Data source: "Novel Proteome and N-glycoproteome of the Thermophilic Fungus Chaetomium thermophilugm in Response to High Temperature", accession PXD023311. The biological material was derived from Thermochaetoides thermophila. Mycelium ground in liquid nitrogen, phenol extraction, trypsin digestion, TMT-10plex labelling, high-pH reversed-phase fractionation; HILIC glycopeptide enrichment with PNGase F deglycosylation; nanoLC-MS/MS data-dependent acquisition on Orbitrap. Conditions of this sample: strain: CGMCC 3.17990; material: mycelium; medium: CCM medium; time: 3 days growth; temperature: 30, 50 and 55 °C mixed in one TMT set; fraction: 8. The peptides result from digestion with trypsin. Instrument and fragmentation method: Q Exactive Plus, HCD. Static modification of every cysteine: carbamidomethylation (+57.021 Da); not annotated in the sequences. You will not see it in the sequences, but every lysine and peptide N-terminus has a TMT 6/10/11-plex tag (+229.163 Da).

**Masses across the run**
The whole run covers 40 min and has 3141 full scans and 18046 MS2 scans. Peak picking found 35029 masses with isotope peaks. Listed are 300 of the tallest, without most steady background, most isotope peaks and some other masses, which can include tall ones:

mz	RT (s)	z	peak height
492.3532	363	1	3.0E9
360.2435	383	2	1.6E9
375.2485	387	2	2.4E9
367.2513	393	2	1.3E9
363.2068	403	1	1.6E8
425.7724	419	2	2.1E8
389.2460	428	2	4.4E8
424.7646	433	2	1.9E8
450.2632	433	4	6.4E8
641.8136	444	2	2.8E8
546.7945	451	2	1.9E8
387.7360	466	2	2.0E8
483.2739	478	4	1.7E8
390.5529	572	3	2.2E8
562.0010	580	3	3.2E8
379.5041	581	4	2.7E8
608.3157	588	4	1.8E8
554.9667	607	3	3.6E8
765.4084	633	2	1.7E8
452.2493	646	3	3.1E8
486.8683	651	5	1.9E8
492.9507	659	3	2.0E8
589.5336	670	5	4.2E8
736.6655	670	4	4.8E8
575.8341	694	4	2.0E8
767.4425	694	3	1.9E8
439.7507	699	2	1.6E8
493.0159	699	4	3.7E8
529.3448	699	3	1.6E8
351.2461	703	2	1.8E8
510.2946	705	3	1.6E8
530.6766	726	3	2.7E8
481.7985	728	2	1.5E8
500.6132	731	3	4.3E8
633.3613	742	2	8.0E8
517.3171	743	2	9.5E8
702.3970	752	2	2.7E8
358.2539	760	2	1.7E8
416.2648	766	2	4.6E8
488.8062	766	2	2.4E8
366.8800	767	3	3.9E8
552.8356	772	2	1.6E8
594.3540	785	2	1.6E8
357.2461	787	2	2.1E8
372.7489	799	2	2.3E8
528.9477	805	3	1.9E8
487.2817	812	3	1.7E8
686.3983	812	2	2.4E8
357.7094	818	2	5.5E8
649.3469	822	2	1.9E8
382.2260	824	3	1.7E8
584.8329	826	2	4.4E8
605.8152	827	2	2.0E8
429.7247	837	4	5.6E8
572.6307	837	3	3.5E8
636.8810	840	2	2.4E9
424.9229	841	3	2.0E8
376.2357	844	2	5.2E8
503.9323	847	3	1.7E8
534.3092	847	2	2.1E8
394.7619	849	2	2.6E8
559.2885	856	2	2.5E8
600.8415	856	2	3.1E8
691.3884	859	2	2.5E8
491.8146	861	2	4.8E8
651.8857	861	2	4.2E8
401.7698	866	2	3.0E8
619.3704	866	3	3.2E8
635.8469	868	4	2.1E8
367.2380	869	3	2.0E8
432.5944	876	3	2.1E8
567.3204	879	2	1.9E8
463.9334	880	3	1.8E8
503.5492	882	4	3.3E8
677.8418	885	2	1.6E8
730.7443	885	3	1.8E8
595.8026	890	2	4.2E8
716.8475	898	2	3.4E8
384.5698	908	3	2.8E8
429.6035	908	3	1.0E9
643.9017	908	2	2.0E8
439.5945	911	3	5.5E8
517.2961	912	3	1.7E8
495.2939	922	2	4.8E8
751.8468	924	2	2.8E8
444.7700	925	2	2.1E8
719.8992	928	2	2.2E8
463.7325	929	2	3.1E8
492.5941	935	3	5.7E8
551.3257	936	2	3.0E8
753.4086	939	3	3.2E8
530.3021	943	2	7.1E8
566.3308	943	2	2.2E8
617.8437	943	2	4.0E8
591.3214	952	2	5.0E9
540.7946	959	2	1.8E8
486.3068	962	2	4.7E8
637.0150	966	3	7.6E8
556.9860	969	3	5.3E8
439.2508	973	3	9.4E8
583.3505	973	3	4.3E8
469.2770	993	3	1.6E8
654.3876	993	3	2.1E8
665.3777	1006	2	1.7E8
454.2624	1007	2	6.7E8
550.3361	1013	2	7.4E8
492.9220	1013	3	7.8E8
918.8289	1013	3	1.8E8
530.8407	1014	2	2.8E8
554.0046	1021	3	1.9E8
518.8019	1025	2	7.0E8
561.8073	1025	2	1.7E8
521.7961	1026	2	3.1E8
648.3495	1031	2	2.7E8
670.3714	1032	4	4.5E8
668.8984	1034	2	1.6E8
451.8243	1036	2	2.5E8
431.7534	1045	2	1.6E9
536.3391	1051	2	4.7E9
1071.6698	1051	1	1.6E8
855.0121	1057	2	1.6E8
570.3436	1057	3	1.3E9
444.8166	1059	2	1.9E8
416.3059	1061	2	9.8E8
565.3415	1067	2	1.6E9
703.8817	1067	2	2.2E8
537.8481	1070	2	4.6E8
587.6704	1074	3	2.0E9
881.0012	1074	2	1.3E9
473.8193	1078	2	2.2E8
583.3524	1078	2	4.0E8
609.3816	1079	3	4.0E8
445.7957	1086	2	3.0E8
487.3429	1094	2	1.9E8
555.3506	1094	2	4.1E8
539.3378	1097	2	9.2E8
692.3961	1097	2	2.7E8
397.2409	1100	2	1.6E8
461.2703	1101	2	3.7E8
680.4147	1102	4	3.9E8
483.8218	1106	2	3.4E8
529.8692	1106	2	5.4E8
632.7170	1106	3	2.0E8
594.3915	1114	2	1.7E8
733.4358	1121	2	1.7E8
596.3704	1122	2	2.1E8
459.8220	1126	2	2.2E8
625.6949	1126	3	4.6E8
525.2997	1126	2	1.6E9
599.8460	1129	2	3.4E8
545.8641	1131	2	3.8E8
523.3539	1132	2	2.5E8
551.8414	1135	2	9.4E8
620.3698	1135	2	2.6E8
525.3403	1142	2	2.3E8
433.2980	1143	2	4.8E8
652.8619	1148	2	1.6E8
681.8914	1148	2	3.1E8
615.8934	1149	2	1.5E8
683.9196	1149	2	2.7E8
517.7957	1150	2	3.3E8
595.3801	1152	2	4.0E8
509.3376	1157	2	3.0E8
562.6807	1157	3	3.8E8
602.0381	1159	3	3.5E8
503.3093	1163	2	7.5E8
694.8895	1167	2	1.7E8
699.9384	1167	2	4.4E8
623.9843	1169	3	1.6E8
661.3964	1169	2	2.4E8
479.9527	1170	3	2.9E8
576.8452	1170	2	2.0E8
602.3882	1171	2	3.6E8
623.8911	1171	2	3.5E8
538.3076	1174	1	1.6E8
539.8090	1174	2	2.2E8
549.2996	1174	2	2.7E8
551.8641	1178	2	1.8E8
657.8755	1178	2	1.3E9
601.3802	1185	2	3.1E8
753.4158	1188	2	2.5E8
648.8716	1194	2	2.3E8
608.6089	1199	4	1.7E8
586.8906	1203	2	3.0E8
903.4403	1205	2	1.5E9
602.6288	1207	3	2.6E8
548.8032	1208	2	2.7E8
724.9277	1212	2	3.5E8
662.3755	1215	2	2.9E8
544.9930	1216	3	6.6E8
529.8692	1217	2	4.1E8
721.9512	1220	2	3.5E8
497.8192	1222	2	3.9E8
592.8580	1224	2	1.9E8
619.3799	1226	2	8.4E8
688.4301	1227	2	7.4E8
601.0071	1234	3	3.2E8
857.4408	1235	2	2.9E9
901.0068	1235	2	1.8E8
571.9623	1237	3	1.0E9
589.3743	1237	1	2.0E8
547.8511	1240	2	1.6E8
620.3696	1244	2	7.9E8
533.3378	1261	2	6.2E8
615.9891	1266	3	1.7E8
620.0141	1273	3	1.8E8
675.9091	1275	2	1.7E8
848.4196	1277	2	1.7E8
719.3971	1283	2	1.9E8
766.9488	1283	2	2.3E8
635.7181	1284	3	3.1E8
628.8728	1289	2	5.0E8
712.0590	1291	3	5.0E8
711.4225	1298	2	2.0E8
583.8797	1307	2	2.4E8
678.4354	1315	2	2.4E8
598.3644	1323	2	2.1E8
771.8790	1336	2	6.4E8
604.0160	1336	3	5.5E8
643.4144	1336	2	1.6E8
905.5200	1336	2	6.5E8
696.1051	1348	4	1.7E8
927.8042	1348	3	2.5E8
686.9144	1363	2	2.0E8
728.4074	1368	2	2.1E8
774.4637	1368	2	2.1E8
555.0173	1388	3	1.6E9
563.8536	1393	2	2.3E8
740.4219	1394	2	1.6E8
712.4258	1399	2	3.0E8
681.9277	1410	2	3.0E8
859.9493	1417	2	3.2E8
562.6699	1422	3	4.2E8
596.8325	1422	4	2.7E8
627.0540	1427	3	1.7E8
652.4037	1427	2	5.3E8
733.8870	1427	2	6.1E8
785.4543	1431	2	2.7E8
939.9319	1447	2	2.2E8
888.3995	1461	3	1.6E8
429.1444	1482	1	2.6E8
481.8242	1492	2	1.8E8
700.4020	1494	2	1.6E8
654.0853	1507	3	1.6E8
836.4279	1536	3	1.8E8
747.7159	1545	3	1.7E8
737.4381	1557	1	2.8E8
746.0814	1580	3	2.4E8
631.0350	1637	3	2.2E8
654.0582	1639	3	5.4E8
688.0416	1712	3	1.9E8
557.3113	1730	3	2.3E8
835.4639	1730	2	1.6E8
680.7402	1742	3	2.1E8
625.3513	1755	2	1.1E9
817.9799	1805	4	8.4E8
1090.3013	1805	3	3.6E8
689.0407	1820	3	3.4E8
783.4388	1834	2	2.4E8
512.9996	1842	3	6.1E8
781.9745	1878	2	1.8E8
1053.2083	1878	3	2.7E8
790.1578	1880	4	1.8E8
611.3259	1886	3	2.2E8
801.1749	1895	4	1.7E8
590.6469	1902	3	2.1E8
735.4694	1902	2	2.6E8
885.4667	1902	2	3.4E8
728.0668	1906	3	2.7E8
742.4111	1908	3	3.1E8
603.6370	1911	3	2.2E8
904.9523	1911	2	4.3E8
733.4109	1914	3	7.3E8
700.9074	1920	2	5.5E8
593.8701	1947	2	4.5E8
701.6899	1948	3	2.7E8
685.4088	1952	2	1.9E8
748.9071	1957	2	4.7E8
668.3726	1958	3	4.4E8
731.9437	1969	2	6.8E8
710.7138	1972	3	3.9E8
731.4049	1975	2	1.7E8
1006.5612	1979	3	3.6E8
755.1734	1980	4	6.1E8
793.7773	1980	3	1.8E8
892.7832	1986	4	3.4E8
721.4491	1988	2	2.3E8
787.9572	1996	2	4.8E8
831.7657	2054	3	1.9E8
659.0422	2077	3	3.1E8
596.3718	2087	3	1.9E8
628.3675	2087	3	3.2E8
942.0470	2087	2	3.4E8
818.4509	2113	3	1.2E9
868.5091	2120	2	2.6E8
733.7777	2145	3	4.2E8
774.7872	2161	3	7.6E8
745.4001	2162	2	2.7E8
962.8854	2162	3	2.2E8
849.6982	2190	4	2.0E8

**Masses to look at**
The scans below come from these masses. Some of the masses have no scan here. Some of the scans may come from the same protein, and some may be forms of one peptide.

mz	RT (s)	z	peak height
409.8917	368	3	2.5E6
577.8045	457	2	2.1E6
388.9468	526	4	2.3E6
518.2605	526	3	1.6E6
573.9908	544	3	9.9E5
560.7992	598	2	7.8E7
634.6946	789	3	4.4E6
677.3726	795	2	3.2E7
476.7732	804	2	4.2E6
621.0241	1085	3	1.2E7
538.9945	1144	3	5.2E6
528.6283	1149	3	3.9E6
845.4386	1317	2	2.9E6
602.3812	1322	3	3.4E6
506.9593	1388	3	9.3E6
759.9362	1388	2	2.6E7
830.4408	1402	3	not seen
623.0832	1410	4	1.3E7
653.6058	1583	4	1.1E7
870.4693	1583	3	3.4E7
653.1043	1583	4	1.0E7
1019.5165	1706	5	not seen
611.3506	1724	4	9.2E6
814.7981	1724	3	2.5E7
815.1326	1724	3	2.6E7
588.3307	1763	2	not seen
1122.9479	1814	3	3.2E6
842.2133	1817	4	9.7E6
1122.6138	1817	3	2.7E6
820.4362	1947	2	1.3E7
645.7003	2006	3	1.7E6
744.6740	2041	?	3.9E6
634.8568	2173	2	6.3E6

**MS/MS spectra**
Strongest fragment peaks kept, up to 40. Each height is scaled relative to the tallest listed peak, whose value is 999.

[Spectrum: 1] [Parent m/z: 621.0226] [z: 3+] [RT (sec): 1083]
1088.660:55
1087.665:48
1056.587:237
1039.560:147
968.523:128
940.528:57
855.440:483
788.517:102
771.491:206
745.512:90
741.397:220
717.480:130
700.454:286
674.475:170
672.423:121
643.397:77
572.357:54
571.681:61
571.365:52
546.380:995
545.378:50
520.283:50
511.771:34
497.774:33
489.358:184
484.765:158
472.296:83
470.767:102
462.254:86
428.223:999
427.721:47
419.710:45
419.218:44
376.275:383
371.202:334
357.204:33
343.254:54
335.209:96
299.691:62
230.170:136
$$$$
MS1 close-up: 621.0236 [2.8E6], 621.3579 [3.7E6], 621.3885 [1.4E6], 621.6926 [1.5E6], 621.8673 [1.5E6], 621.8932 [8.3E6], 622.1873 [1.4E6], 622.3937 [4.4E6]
Peak labels: no ion series assigned
Call: no reliable match

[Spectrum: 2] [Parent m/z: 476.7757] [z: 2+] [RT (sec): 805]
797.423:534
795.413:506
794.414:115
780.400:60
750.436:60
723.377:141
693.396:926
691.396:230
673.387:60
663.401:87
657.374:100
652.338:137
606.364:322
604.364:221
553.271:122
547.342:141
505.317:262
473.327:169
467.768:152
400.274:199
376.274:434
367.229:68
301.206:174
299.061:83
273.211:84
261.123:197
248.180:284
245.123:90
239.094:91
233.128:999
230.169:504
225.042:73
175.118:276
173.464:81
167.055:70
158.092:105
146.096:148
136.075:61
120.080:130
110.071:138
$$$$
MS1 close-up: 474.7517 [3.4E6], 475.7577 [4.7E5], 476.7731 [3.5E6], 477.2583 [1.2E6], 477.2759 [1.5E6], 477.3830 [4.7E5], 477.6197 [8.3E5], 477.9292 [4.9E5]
Peak labels:
175.118  y1
553.271  y5
652.338  y6
301.206  b1
400.274  b2
547.342  b3
604.364  b4
691.396  b5
158.092  y1-17
245.123  y2-17
673.387  b5-18
273.211  a1
663.401  a5
467.768  parent-18^2
120.080  F immonium
230.169  intact tag
Call: AVFGSSR
Posterior probability: 99%

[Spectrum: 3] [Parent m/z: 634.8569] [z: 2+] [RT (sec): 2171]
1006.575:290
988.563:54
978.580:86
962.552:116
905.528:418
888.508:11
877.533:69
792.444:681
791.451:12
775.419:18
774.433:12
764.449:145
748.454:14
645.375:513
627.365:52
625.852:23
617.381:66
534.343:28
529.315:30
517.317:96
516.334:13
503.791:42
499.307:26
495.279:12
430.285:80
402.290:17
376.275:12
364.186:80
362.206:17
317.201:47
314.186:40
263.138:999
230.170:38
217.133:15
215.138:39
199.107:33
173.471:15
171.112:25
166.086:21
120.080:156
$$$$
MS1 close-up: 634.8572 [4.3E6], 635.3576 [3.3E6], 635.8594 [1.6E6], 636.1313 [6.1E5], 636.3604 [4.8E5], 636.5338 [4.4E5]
Peak labels:
166.086  y1
263.138  y2
364.186  y3
317.201  b1
430.285  b2
517.317  b3
645.375  b4
792.444  b5
905.528  b6
1006.575  b7
499.307  b3-18
627.365  b4-18
774.433  b5-18
775.419  b5-17
888.508  b6-17
988.563  b7-18
402.290  a2
617.381  a4
764.449  a5
877.533  a6
978.580  a7
625.852  parent-18^2
171.112  int. TP-28
199.107  int. TP
215.138  int. LT
362.206  int. FLT
120.080  F immonium
230.170  intact tag
Call: SLSQFLTPF
Posterior probability: 99%

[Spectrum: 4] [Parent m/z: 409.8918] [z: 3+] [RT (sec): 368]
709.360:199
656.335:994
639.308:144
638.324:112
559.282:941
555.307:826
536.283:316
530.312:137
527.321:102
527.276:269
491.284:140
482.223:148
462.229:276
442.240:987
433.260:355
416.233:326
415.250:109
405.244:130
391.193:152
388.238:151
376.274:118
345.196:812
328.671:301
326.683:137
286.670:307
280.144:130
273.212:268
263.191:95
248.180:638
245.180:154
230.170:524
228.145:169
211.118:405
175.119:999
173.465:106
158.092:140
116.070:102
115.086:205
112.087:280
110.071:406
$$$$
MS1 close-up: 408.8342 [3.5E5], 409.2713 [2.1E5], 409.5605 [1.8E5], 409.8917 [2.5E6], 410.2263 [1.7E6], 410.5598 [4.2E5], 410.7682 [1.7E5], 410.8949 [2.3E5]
Peak labels:
175.119  y1
391.193  y3
462.229  y4
559.282  y5
280.144  y5^2
656.335  y6
328.671  y6^2
442.240  y8^2
345.196  b1
416.233  b2
286.670  b3^2
527.276  b8^2
158.092  y1-17
638.324  y6-18
639.308  y6-17
555.307  b3-17
326.683  b4-17^2
388.238  a2
228.145  int. AR
482.223  int. PPATD
112.087  R-17 immonium
230.170  intact tag
Call: DARPPATDR
Posterior probability: 99%

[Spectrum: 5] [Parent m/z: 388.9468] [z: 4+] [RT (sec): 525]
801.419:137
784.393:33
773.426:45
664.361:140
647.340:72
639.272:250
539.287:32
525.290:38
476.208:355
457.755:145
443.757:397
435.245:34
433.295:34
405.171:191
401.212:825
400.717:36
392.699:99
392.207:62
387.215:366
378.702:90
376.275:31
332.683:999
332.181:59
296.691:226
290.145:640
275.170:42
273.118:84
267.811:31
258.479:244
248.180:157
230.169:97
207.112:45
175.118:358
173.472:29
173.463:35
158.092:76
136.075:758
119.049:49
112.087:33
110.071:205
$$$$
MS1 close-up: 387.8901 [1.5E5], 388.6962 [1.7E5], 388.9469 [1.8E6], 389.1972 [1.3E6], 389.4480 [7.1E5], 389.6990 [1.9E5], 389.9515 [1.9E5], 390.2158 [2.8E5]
Peak labels:
175.118  y1
290.145  y2
405.171  y3
476.208  y4
639.272  y5
275.170  b2^2
664.361  b3
332.683  b3^2
801.419  b4
401.212  b4^2
267.811  b4^3
457.755  b5^2
539.287  b6^2
158.092  y1-17
273.118  y2-17
784.393  b4-17
392.207  b4-18^2
392.699  b4-17^2
773.426  a4
110.071  H immonium
112.087  R-17 immonium
136.075  Y immonium
230.169  intact tag
Call: YRDHIYADDR
Posterior probability: 99%

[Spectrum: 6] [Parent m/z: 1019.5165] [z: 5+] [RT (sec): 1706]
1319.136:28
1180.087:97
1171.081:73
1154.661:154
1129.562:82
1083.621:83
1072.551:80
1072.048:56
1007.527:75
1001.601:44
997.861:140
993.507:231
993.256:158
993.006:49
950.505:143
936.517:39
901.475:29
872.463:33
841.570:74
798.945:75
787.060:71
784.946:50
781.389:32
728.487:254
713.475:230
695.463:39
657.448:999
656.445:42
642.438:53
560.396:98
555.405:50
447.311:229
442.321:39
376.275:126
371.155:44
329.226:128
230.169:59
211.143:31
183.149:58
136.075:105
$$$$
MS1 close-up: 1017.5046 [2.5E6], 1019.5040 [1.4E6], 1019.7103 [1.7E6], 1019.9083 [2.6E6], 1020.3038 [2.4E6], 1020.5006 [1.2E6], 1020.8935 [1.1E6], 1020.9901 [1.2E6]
Peak labels: no ion series assigned
Call: unidentified

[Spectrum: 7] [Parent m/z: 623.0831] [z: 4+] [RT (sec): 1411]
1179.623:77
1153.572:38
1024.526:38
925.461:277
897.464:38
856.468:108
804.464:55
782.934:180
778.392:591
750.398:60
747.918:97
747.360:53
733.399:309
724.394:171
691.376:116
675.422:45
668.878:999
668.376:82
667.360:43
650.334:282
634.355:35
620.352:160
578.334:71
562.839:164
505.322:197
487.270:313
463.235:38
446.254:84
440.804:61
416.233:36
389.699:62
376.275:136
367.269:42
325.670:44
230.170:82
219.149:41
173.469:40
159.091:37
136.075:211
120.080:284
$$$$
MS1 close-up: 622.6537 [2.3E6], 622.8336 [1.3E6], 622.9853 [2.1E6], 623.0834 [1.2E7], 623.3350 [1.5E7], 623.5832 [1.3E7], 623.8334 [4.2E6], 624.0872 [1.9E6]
Peak labels:
376.275  y1
367.269  y2^2
440.804  y3^2
505.322  y4^2
562.839  y5^2
620.352  y6^2
668.878  y7^2
446.254  y7^3
733.399  y8^2
782.934  y9^2
856.468  y10^2
416.233  b2
487.270  b3
650.334  b4
778.392  b5
925.461  b6
1024.526  b7
1153.572  b8
724.394  y8-18^2
750.398  a5
897.464  a6
120.080  F immonium
136.075  Y immonium
230.170  intact tag
Call: GEAYQFVEPDDEFKK
Posterior probability: 99%

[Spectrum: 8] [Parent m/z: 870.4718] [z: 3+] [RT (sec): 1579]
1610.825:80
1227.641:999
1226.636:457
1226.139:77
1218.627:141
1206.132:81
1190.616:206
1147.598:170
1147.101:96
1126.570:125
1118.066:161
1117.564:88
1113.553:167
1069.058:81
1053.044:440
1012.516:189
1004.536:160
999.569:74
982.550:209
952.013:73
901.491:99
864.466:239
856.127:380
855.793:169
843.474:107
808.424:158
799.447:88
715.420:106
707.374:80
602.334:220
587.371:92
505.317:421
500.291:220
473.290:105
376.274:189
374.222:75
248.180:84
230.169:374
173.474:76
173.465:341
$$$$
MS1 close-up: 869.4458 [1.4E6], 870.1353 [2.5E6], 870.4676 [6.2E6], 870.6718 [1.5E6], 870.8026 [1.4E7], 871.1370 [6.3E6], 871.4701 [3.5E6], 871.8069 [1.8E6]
Peak labels:
376.274  y1
505.317  y2
707.374  y4
808.424  y5
1012.516  y7
1113.553  y8
1226.636  y9
1610.825  y12
1004.536  y15^2
1069.058  y16^2
1147.101  y18^2
374.222  b2
473.290  b3
602.334  b4
715.420  b5
843.474  b6
999.569  b7
500.291  b7^2
799.447  b12^2
901.491  b14^2
952.013  b15^2
1053.044  b17^2
1117.564  b18^2
982.550  b7-17
864.466  parent-18^3
230.169  intact tag
1118.066  b18^2 isotope
1147.598  y18^2 isotope
Call: SGVEIQRPWTITGFTSDEK
Posterior probability: 99%

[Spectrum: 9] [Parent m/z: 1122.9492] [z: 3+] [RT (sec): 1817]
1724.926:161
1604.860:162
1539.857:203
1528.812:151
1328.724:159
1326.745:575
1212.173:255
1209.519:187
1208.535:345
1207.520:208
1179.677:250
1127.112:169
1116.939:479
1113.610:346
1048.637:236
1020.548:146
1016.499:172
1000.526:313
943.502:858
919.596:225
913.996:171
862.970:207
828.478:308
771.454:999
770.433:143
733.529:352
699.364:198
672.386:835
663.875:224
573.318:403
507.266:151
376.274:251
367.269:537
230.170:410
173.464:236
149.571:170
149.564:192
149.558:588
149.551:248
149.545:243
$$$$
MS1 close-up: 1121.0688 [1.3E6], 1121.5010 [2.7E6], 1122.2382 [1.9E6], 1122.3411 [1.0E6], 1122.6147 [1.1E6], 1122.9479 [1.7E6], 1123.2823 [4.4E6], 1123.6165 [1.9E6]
Peak labels:
376.274  y1
733.529  y2
367.269  y2^2
919.596  y4
1048.637  y5
1179.677  y6
1326.745  y7
663.875  y7^2
1539.857  y9
770.433  y9^2
1724.926  y11
862.970  y11^2
1127.112  y17^2
1212.173  y19^2
573.318  b4
672.386  b5
771.454  b6
828.478  b7
943.502  b8
1000.526  b9
1113.610  b10
1528.812  b15
1116.939  parent-17^3
230.170  intact tag
Call: GQSAVVGN[Deamidated]GLGGTSLINANVFMEADKK picked at isotope +1
Posterior probability: 90%

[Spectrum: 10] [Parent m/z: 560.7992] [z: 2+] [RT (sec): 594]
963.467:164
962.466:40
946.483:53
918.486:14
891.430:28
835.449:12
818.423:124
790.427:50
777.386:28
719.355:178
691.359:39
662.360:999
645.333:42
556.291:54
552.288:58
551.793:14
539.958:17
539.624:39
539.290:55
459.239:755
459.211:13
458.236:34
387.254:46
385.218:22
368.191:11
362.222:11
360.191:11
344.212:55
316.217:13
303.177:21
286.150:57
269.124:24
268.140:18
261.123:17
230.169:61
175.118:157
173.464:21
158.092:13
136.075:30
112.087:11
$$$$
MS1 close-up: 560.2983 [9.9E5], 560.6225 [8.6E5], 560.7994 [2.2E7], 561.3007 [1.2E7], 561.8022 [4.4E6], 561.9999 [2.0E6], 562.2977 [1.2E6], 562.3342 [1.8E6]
Peak labels:
175.118  y1
303.177  y2
662.360  y5
777.386  y6
344.212  b1
459.239  b2
556.291  b3
719.355  b4
818.423  b5
946.483  b6
158.092  y1-17
286.150  y2-17
385.218  y3-17
645.333  y5-17
316.217  a1
691.359  a4
790.427  a5
918.486  a6
551.793  parent-18^2
552.288  parent-17^2
261.123  int. PY
360.191  int. PYV
112.087  R-17 immonium
136.075  Y immonium
230.169  intact tag
Call: NDPYVQR
Posterior probability: 99%

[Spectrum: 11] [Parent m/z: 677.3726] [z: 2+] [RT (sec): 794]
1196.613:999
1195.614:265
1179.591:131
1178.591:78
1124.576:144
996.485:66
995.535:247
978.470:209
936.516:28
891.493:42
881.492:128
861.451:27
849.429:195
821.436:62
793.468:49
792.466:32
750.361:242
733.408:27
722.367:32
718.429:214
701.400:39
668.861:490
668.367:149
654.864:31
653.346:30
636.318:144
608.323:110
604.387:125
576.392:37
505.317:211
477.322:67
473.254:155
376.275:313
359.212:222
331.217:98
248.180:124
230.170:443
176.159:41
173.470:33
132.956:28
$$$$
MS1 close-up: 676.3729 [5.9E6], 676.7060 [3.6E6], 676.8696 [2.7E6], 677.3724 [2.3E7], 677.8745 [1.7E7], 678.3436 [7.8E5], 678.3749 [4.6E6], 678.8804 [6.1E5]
Peak labels:
376.275  y1
505.317  y2
604.387  y3
718.429  y4
881.492  y5
995.535  y6
359.212  b1
473.254  b2
636.318  b3
750.361  b4
849.429  b5
978.470  b6
701.400  y4-17
331.217  a1
608.323  a3
722.367  a4
821.436  a5
668.367  parent-18^2
668.861  parent-17^2
230.170  intact tag
Call: ENYNVEK
Posterior probability: 99%

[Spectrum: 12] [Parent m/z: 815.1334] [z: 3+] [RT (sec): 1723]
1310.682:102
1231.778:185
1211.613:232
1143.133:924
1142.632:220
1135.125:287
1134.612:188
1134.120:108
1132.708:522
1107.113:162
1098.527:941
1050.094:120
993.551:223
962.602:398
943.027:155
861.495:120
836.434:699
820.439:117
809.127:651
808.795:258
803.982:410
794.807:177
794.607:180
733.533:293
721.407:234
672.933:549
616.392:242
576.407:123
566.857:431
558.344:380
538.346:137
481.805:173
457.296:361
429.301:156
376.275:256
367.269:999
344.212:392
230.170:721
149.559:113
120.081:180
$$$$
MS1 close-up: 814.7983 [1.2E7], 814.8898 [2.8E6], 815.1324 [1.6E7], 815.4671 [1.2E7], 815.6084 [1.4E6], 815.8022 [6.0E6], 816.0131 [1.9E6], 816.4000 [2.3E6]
Peak labels:
376.275  y1
733.533  y2
367.269  y2^2
962.602  y4
481.805  y4^2
538.346  y5^2
1132.708  y6
566.857  y6^2
1231.778  y7
616.392  y7^2
672.933  y8^2
803.982  y10^2
861.495  y11^2
943.027  y12^2
993.551  y13^2
1050.094  y14^2
344.212  b1
457.296  b2
558.344  b3
721.407  b4
836.434  b5
1098.527  b7
1211.613  b8
1310.682  b9
429.301  a2
808.795  parent-18^3
809.127  parent-17^3
120.081  F immonium
230.170  intact tag
Call: NLTYDFDIVGINDKK picked at isotope +1
Posterior probability: 99%

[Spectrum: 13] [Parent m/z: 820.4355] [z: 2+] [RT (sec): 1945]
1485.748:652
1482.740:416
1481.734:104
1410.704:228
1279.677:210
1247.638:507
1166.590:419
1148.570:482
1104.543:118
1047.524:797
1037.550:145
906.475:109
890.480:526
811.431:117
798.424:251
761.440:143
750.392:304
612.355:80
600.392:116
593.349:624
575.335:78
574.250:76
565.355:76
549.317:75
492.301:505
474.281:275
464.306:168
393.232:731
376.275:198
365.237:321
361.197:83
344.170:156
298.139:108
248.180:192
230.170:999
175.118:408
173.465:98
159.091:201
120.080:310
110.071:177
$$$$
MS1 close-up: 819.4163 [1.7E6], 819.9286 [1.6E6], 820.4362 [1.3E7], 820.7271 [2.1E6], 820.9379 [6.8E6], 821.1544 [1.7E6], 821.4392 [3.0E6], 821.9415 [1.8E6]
Peak labels:
175.118  y1
361.197  y2
474.281  y3
750.392  y5
1047.524  y8
1148.570  y9
1247.638  y10
393.232  b1
492.301  b2
593.349  b3
761.440  b5
890.480  b6
1037.550  b7
1166.590  b8
1279.677  b9
344.170  y2-17
575.335  b3-18
365.237  a1
464.306  a2
565.355  a3
811.431  parent-18^2
298.139  int. PAE
574.250  int. PAEFE
120.080  F immonium
159.091  W immonium
230.170  intact tag
Call: YVTPAEFELWR
Posterior probability: 99%

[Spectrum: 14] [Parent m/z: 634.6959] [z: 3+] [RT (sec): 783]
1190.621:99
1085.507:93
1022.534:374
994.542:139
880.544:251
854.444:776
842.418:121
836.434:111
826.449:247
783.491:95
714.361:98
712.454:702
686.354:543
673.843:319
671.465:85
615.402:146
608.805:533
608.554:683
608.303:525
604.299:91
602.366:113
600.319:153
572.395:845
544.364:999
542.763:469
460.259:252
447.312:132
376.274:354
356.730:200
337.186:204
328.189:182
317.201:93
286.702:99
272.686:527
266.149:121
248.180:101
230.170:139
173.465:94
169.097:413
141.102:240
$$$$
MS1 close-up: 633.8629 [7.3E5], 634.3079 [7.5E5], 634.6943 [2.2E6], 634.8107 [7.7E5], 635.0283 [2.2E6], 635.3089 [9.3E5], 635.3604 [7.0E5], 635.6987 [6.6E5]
Peak labels:
376.274  y1
447.312  y2
544.364  y3
272.686  y3^2
615.402  y4
712.454  y5
356.730  y5^2
783.491  y6
880.544  y7
460.259  b2
686.354  b4
854.444  b6
1022.534  b8
1190.621  b10
836.434  b6-18
826.449  a6
994.542  a8
141.102  int. PA-28
169.097  int. PA
266.149  int. PAP
337.186  int. PAPA
230.170  intact tag
Call: TEPEPAPAPAPAPAK
Posterior probability: 99%

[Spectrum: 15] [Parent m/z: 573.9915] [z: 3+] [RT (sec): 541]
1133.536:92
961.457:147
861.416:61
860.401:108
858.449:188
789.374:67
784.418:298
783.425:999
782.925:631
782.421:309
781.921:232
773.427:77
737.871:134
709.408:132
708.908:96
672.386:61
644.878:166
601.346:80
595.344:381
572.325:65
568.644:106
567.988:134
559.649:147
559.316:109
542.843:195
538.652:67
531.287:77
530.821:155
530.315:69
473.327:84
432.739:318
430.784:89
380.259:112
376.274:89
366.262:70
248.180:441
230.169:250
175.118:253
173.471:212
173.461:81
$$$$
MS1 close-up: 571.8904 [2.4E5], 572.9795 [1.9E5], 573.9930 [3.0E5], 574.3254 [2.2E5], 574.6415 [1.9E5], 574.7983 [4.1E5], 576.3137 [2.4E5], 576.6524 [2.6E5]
Peak labels:
175.118  y1
531.287  y4
789.374  y6
860.401  y7
961.457  y8
1133.536  y10
380.259  b3^2
430.784  b4^2
530.821  b6^2
595.344  b7^2
644.878  b8^2
708.908  b9^2
773.427  b10^2
567.988  parent-18^3
230.169  intact tag
709.408  b9^2 isotope
Call: KTATAEEVQER
Posterior probability: 99%

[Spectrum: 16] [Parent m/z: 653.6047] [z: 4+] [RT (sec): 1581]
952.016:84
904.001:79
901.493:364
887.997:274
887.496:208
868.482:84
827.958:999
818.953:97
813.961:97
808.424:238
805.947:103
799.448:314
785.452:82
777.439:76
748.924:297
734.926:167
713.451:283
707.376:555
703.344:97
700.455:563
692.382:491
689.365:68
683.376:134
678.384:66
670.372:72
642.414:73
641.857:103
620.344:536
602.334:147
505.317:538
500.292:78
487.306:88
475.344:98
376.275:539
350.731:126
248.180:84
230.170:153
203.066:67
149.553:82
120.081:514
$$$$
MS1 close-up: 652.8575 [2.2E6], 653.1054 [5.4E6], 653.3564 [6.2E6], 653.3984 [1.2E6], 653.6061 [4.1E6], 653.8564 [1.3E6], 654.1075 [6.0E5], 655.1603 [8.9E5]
Peak labels:
376.275  y1
505.317  y2
620.344  y3
707.376  y4
808.424  y5
602.334  b4
500.292  b7^2
641.857  b9^2
692.382  b10^2
748.924  b11^2
799.448  b12^2
827.958  b13^2
901.493  b14^2
952.016  b15^2
487.306  y2-18
689.365  y4-18
683.376  b10-18^2
818.953  b13-18^2
203.066  int. SD
120.081  F immonium
230.170  intact tag
Call: SGVEIQRPWTITGFTSDEK picked at isotope +2
Posterior probability: 99%

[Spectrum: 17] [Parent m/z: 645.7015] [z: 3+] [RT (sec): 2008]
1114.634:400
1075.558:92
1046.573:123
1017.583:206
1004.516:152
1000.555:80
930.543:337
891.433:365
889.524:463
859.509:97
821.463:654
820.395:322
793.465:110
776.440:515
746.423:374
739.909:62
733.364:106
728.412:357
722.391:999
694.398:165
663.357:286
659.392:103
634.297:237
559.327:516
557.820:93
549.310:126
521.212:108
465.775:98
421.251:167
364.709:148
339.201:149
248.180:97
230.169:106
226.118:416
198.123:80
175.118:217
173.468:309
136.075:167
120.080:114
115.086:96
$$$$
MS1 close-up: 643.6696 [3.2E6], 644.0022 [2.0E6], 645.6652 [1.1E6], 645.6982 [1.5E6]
Peak labels:
175.118  y1
549.310  y4
663.357  y5
776.440  y6
889.524  y7
1017.583  y8
1114.634  y9
557.820  y9^2
559.327  b3
722.391  b4
821.463  b5
1046.573  b7
1000.555  y8-17
694.398  a4
793.465  a5
198.123  int. PQ-28
226.118  int. PQ
339.201  int. PQI
120.080  F immonium
136.075  Y immonium
230.169  intact tag
Call: VTEYVPQIINFVQR
Posterior probability: 99%

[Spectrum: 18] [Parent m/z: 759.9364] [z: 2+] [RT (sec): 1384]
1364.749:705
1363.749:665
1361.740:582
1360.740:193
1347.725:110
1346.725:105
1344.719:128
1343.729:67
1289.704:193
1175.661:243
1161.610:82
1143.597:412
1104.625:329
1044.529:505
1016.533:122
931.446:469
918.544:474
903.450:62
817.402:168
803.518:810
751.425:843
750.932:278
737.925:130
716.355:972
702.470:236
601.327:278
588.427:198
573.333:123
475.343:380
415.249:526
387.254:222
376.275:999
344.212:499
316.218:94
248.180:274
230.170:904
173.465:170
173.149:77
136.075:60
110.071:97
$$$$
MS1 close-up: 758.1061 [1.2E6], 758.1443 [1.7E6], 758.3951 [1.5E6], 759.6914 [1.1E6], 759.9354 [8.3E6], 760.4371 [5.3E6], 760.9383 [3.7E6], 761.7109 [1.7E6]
Peak labels:
376.275  y1
475.343  y2
588.427  y3
702.470  y4
803.518  y5
918.544  y6
1104.625  y7
1175.661  y8
344.212  b1
415.249  b2
601.327  b3
716.355  b4
817.402  b5
931.446  b6
1044.529  b7
1143.597  b8
316.218  a1
387.254  a2
573.333  a3
903.450  a6
1016.533  a7
750.932  parent-18^2
751.425  parent-17^2
230.170  intact tag
Call: NAWDTNLVK
Posterior probability: 99%

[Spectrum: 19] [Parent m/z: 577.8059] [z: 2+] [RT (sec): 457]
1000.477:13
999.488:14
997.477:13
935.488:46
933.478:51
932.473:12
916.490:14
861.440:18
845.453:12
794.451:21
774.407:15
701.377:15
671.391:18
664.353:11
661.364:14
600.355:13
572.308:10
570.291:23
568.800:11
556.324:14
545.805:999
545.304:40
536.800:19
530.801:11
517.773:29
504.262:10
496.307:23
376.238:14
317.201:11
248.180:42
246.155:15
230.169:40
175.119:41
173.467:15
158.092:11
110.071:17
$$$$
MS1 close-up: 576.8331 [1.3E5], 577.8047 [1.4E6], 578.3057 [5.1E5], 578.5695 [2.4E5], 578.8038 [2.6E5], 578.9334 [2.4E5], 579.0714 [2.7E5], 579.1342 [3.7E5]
Peak labels:
175.119  y1
246.155  y2
317.201  b1
664.353  b4
158.092  y1-17
774.407  y8-64
600.355  b4-64
671.391  b5-64
845.453  b7-64
916.490  b8-64
376.238  a2
545.805  parent-64^2
568.800  parent-18^2
230.169  intact tag
Call: SSM[Oxidation]IASSAR
Posterior probability: 90%

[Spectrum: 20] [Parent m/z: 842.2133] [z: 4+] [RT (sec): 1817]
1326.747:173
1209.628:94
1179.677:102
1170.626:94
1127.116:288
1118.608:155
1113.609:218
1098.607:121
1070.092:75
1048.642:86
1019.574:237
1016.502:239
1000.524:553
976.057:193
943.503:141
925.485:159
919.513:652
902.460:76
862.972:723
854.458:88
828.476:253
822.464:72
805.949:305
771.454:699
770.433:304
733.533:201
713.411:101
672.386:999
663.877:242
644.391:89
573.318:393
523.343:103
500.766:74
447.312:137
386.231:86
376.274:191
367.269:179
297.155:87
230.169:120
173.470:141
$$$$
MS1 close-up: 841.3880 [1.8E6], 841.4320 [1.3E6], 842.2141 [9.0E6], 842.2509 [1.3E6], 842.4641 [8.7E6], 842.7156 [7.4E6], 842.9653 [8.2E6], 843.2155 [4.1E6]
Peak labels:
376.274  y1
733.533  y2
367.269  y2^2
1048.642  y5
1179.677  y6
1326.747  y7
663.877  y7^2
713.411  y8^2
770.433  y9^2
805.949  y10^2
862.972  y11^2
919.513  y12^2
976.057  y13^2
1019.574  y14^2
1070.092  y15^2
1098.607  y16^2
1127.116  y17^2
573.318  b4
672.386  b5
771.454  b6
828.476  b7
943.503  b8
1000.524  b9
1113.609  b10
1170.626  b11
854.458  y11-17^2
1118.608  y17-17^2
925.485  b8-18
644.391  a5
230.169  intact tag
Call: GQSAVVGN[Deamidated]GLGGTSLINANVFMEADKK
Posterior probability: 99%

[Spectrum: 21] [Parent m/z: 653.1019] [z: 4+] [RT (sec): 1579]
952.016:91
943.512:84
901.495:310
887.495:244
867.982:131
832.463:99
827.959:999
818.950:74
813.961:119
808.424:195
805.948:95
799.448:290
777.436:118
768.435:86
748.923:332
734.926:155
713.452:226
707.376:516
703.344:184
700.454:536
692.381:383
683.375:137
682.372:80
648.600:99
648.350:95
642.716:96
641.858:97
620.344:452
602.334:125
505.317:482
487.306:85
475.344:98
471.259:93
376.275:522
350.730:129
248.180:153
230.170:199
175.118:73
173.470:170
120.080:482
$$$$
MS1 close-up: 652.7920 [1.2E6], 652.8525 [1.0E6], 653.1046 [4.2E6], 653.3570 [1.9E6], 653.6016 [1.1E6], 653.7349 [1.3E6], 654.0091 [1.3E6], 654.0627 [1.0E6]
The same neutral mass as scan 8, in a different charge state and at about the same time. The peaks in common include scan 8's b4, b12^2, b14^2, b15^2, y1, y2, y4 and y5.
Peak labels:
376.275  y1
505.317  y2
620.344  y3
707.376  y4
808.424  y5
602.334  b4
641.858  b9^2
692.381  b10^2
748.923  b11^2
799.448  b12^2
827.959  b13^2
901.495  b14^2
952.016  b15^2
487.306  y2-18
683.375  b10-18^2
818.950  b13-18^2
648.600  parent-18^4
120.080  F immonium
230.170  intact tag
Call: SGVEIQRPWTITGFTSDEK
Posterior probability: 99%

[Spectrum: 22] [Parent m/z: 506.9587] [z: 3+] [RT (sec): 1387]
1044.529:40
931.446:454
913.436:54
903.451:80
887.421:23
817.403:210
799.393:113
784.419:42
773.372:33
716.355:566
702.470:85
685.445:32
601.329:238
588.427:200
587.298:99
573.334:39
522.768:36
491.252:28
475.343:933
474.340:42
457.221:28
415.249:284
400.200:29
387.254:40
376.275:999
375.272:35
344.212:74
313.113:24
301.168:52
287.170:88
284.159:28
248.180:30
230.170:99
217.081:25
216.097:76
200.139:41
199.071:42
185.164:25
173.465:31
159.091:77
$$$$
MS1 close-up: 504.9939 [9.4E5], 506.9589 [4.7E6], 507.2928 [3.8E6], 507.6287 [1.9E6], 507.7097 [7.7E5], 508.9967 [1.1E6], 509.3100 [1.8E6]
The same neutral mass as scan 18, at another charge and at about the same time. Shared peaks include that scan's b4, b5, b6, b7, y1, y2, y3 and y4.
Peak labels:
376.275  y1
475.343  y2
588.427  y3
702.470  y4
344.212  b1
415.249  b2
601.329  b3
716.355  b4
817.403  b5
931.446  b6
1044.529  b7
685.445  y4-17
799.393  b5-18
913.436  b6-18
387.254  a2
573.334  a3
903.451  a6
199.071  int. DT-18
216.097  int. TN
217.081  int. DT
159.091  W immonium
230.170  intact tag
Call: NAWDTNLVK
Posterior probability: 99%

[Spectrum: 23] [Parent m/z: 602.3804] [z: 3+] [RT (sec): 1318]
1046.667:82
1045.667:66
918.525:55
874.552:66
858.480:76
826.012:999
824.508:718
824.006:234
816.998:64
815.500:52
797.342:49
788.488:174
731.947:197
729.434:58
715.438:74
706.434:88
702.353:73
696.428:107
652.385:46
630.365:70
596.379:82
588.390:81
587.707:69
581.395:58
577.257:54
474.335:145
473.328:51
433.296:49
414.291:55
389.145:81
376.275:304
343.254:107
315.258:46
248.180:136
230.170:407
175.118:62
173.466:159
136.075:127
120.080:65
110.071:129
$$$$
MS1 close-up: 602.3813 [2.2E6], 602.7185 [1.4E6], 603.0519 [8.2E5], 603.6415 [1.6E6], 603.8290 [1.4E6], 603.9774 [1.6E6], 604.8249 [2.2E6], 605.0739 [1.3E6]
Peak labels:
376.275  y1
474.335  y4^2
588.390  y6^2
696.428  y8^2
731.947  y9^2
343.254  b1
414.291  b2
630.365  b4
729.434  b5
858.480  b6
715.438  b9^2
706.434  b9-18^2
315.258  a1
473.328  a3
596.379  parent-18^3
230.170  intact tag
Call: LASEVETLKK
Posterior probability: 99%

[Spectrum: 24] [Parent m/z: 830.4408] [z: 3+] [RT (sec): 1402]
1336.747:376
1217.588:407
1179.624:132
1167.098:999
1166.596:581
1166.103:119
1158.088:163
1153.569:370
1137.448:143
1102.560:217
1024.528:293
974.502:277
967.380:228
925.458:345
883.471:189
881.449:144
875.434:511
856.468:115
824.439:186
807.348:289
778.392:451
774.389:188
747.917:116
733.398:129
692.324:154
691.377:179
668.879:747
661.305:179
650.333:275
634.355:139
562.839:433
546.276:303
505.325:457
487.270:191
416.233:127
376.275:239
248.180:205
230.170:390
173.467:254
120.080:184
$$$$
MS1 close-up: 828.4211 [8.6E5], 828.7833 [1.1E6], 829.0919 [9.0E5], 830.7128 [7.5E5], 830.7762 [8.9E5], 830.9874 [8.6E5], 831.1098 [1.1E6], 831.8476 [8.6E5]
The same neutral mass as scan 7, at another charge and at about the same time. Shared peaks include that scan's b7, b8, y1, y4^2, y5^2, y7^2, y8^2 and y10^2.
Peak labels:
376.275  y1
505.325  y4^2
562.839  y5^2
1336.747  y7
668.879  y7^2
733.398  y8^2
856.468  y10^2
416.233  b2
487.270  b3
650.333  b4
778.392  b5
925.458  b6
1024.528  b7
1153.569  b8
824.439  parent-18^3
120.080  F immonium
230.170  intact tag
Call: GEAYQFVEPDDEFKK
Posterior probability: 99%

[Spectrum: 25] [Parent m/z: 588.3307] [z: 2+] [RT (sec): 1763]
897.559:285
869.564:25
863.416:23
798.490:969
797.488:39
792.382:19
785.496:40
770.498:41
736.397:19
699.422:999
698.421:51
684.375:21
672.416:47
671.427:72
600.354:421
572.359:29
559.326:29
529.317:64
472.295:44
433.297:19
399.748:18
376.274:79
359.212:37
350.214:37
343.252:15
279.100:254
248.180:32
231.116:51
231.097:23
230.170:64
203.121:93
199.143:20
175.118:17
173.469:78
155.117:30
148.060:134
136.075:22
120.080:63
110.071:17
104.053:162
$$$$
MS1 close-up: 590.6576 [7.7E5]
Peak labels:
148.060  y1
279.100  y2
359.212  b1
472.295  b2
529.317  b3
600.354  b4
699.422  b5
798.490  b6
897.559  b7
572.359  a4
671.427  a5
770.498  a6
869.564  a7
199.143  int. VV
203.121  int. VM-28
231.116  int. VM
104.053  M immonium
230.170  intact tag
Call: ELGAVVVME
Posterior probability: 99%

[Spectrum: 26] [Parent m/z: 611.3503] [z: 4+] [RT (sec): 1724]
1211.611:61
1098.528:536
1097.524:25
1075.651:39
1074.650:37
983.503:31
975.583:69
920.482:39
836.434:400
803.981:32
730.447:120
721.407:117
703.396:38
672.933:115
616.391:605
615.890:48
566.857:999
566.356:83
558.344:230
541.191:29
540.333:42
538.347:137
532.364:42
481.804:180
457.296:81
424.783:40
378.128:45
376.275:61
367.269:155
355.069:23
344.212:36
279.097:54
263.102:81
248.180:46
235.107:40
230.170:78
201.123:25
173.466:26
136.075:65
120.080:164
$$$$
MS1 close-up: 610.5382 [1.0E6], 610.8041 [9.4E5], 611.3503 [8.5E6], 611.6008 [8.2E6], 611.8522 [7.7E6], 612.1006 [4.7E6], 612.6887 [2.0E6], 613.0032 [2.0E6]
Peak labels:
376.275  y1
367.269  y2^2
424.783  y3^2
481.804  y4^2
538.347  y5^2
566.857  y6^2
616.391  y7^2
672.933  y8^2
730.447  y9^2
803.981  y10^2
344.212  b1
457.296  b2
558.344  b3
721.407  b4
836.434  b5
983.503  b6
1098.528  b7
1211.611  b8
540.333  b3-18
703.396  b4-18
235.107  int. DF-28
263.102  int. DF
279.097  int. YD
378.128  int. DFD
541.191  int. YDFD
120.080  F immonium
136.075  Y immonium
230.170  intact tag
Call: NLTYDFDIVGINDKK
Posterior probability: 99%

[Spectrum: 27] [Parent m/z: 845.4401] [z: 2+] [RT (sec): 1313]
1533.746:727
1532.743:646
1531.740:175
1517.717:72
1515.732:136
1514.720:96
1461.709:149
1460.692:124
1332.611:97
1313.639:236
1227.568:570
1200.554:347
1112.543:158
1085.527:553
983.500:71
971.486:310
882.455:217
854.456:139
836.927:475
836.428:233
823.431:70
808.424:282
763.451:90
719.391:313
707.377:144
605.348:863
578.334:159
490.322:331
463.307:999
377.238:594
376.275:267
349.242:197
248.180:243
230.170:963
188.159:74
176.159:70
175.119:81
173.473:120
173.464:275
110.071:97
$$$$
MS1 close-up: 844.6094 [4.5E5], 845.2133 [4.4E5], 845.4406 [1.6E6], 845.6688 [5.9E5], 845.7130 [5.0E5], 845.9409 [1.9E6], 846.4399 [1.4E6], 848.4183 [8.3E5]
Peak labels:
376.275  y1
463.307  y2
578.334  y3
707.377  y4
808.424  y5
971.486  y6
1085.527  y7
1200.554  y8
1313.639  y9
377.238  b1
490.322  b2
605.348  b3
719.391  b4
882.455  b5
983.500  b6
1112.543  b7
1227.568  b8
349.242  a1
854.456  a5
836.428  parent-18^2
836.927  parent-17^2
230.170  intact tag
Call: FIN[Deamidated]NYTEDSK
Posterior probability: 99%

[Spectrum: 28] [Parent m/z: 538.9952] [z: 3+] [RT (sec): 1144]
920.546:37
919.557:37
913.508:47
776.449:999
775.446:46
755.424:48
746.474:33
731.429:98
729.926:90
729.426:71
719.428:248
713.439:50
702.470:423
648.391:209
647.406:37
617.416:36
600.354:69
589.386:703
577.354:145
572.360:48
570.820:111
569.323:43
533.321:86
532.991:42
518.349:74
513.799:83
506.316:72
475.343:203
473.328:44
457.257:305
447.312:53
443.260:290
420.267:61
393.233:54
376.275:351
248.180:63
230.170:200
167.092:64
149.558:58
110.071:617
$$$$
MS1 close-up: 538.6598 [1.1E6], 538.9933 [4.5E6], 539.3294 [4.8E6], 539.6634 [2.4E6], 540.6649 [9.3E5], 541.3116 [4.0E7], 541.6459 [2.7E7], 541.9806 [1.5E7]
Peak labels:
376.275  y1
475.343  y2
589.386  y3
702.470  y4
420.267  y5^2
393.233  b1
506.316  b2
577.354  b3
648.391  b4
719.428  b5
776.449  b6
913.508  b7
457.257  b7^2
513.799  b8^2
570.820  b9^2
572.360  y3-17
532.991  parent-18^3
533.321  parent-17^3
110.071  H immonium
230.170  intact tag
Call: YLAAAGHLNVK
Posterior probability: 99%

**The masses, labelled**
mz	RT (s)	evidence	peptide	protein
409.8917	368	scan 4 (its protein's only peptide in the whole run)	DARPPATDR	SET domain-containing protein (G0S4U1) (rests on one peptide)
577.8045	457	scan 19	SSM[Oxidation]IASSAR	Coronin (G0SFI7)
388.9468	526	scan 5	YRDHIYADDR	Phenol 2-monooxygenase-like protein (G0S261)
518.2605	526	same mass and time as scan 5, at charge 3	YRDHIYADDR	Phenol 2-monooxygenase-like protein (G0S261)
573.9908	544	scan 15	KTATAEEVQER	Phenol 2-monooxygenase-like protein (G0S261)
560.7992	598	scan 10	NDPYVQR	Cholesterol oxidase (G0S7F7)
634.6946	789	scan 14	TEPEPAPAPAPAPAK	Coronin (G0SFI7)
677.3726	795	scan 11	ENYNVEK	Cholesterol oxidase (G0S7F7)
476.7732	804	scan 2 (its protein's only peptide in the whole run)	AVFGSSR	alpha-1,2-Mannosidase (G0SBM0) (rests on one peptide)
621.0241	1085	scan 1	no label	-
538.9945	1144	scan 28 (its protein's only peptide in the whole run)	YLAAAGHLNVK	Target of rapamycin complex subunit LST8 (G0SE76) (rests on one peptide)
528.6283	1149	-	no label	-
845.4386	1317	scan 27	FIN[Deamidated]NYTEDSK	Cholesterol oxidase (G0S7F7)
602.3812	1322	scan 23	LASEVETLKK	Coronin (G0SFI7)
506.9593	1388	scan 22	NAWDTNLVK	Coronin (G0SFI7)
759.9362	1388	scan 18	NAWDTNLVK	Coronin (G0SFI7)
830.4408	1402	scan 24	GEAYQFVEPDDEFKK	Cholesterol oxidase (G0S7F7)
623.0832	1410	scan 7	GEAYQFVEPDDEFKK	Cholesterol oxidase (G0S7F7)
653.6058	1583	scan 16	SGVEIQRPWTITGFTSDEK picked at isotope +2	Phenol 2-monooxygenase-like protein (G0S261)
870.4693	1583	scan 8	SGVEIQRPWTITGFTSDEK	Phenol 2-monooxygenase-like protein (G0S261)
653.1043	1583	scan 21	SGVEIQRPWTITGFTSDEK	Phenol 2-monooxygenase-like protein (G0S261)
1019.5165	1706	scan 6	no label	-
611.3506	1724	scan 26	NLTYDFDIVGINDKK	Cholesterol oxidase (G0S7F7)
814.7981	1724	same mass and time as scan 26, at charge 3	NLTYDFDIVGINDKK	Cholesterol oxidase (G0S7F7)
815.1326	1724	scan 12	NLTYDFDIVGINDKK picked at isotope +1	Cholesterol oxidase (G0S7F7)
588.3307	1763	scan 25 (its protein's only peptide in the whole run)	ELGAVVVME	Uncharacterized protein (G0SHE7) (rests on one peptide)
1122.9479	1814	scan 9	GQSAVVGN[Deamidated]GLGGTSLINANVFMEADKK picked at isotope +1	Cholesterol oxidase (G0S7F7)
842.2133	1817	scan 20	GQSAVVGN[Deamidated]GLGGTSLINANVFMEADKK	Cholesterol oxidase (G0S7F7)
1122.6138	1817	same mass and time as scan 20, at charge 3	GQSAVVGN[Deamidated]GLGGTSLINANVFMEADKK	Cholesterol oxidase (G0S7F7)
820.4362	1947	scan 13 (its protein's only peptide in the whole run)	YVTPAEFELWR	Lipoyl synthase, mitochondrial (G0S1T9) (rests on one peptide)
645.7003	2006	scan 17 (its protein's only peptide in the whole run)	VTEYVPQIINFVQR	cysteine--tRNA ligase (G0SEM2) (rests on one peptide)
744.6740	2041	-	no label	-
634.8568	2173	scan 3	SLSQFLTPF	Cholesterol oxidase (G0S7F7)

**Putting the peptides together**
- Scans 3, 7, 9, 10, 11, 12, 20, 24, 26 and 27: 7 peptides of Cholesterol oxidase (CTHT_0027980, G0S7F7, Chaetomium thermophilum). These scans cover residues 202-228, 841-855, 953-961, 974-983, 1084-1090, 1171-1177 and 1341-1355 of its 1364 residues.
- Scans 5, 8, 15, 16 and 21: 3 peptides of Phenol 2-monooxygenase-like protein (CTHT_0016100, G0S261, Chaetomium thermophilum). These scans cover residues 140-158, 268-278 and 573-582 of its 651 residues.
- Scans 14, 18, 19, 22 and 23: 4 peptides of Coronin (CTHT_0070970, G0SFI7, Chaetomium thermophilum). These scans cover residues 33-41, 428-442, 499-507 and 615-624 of its 653 residues.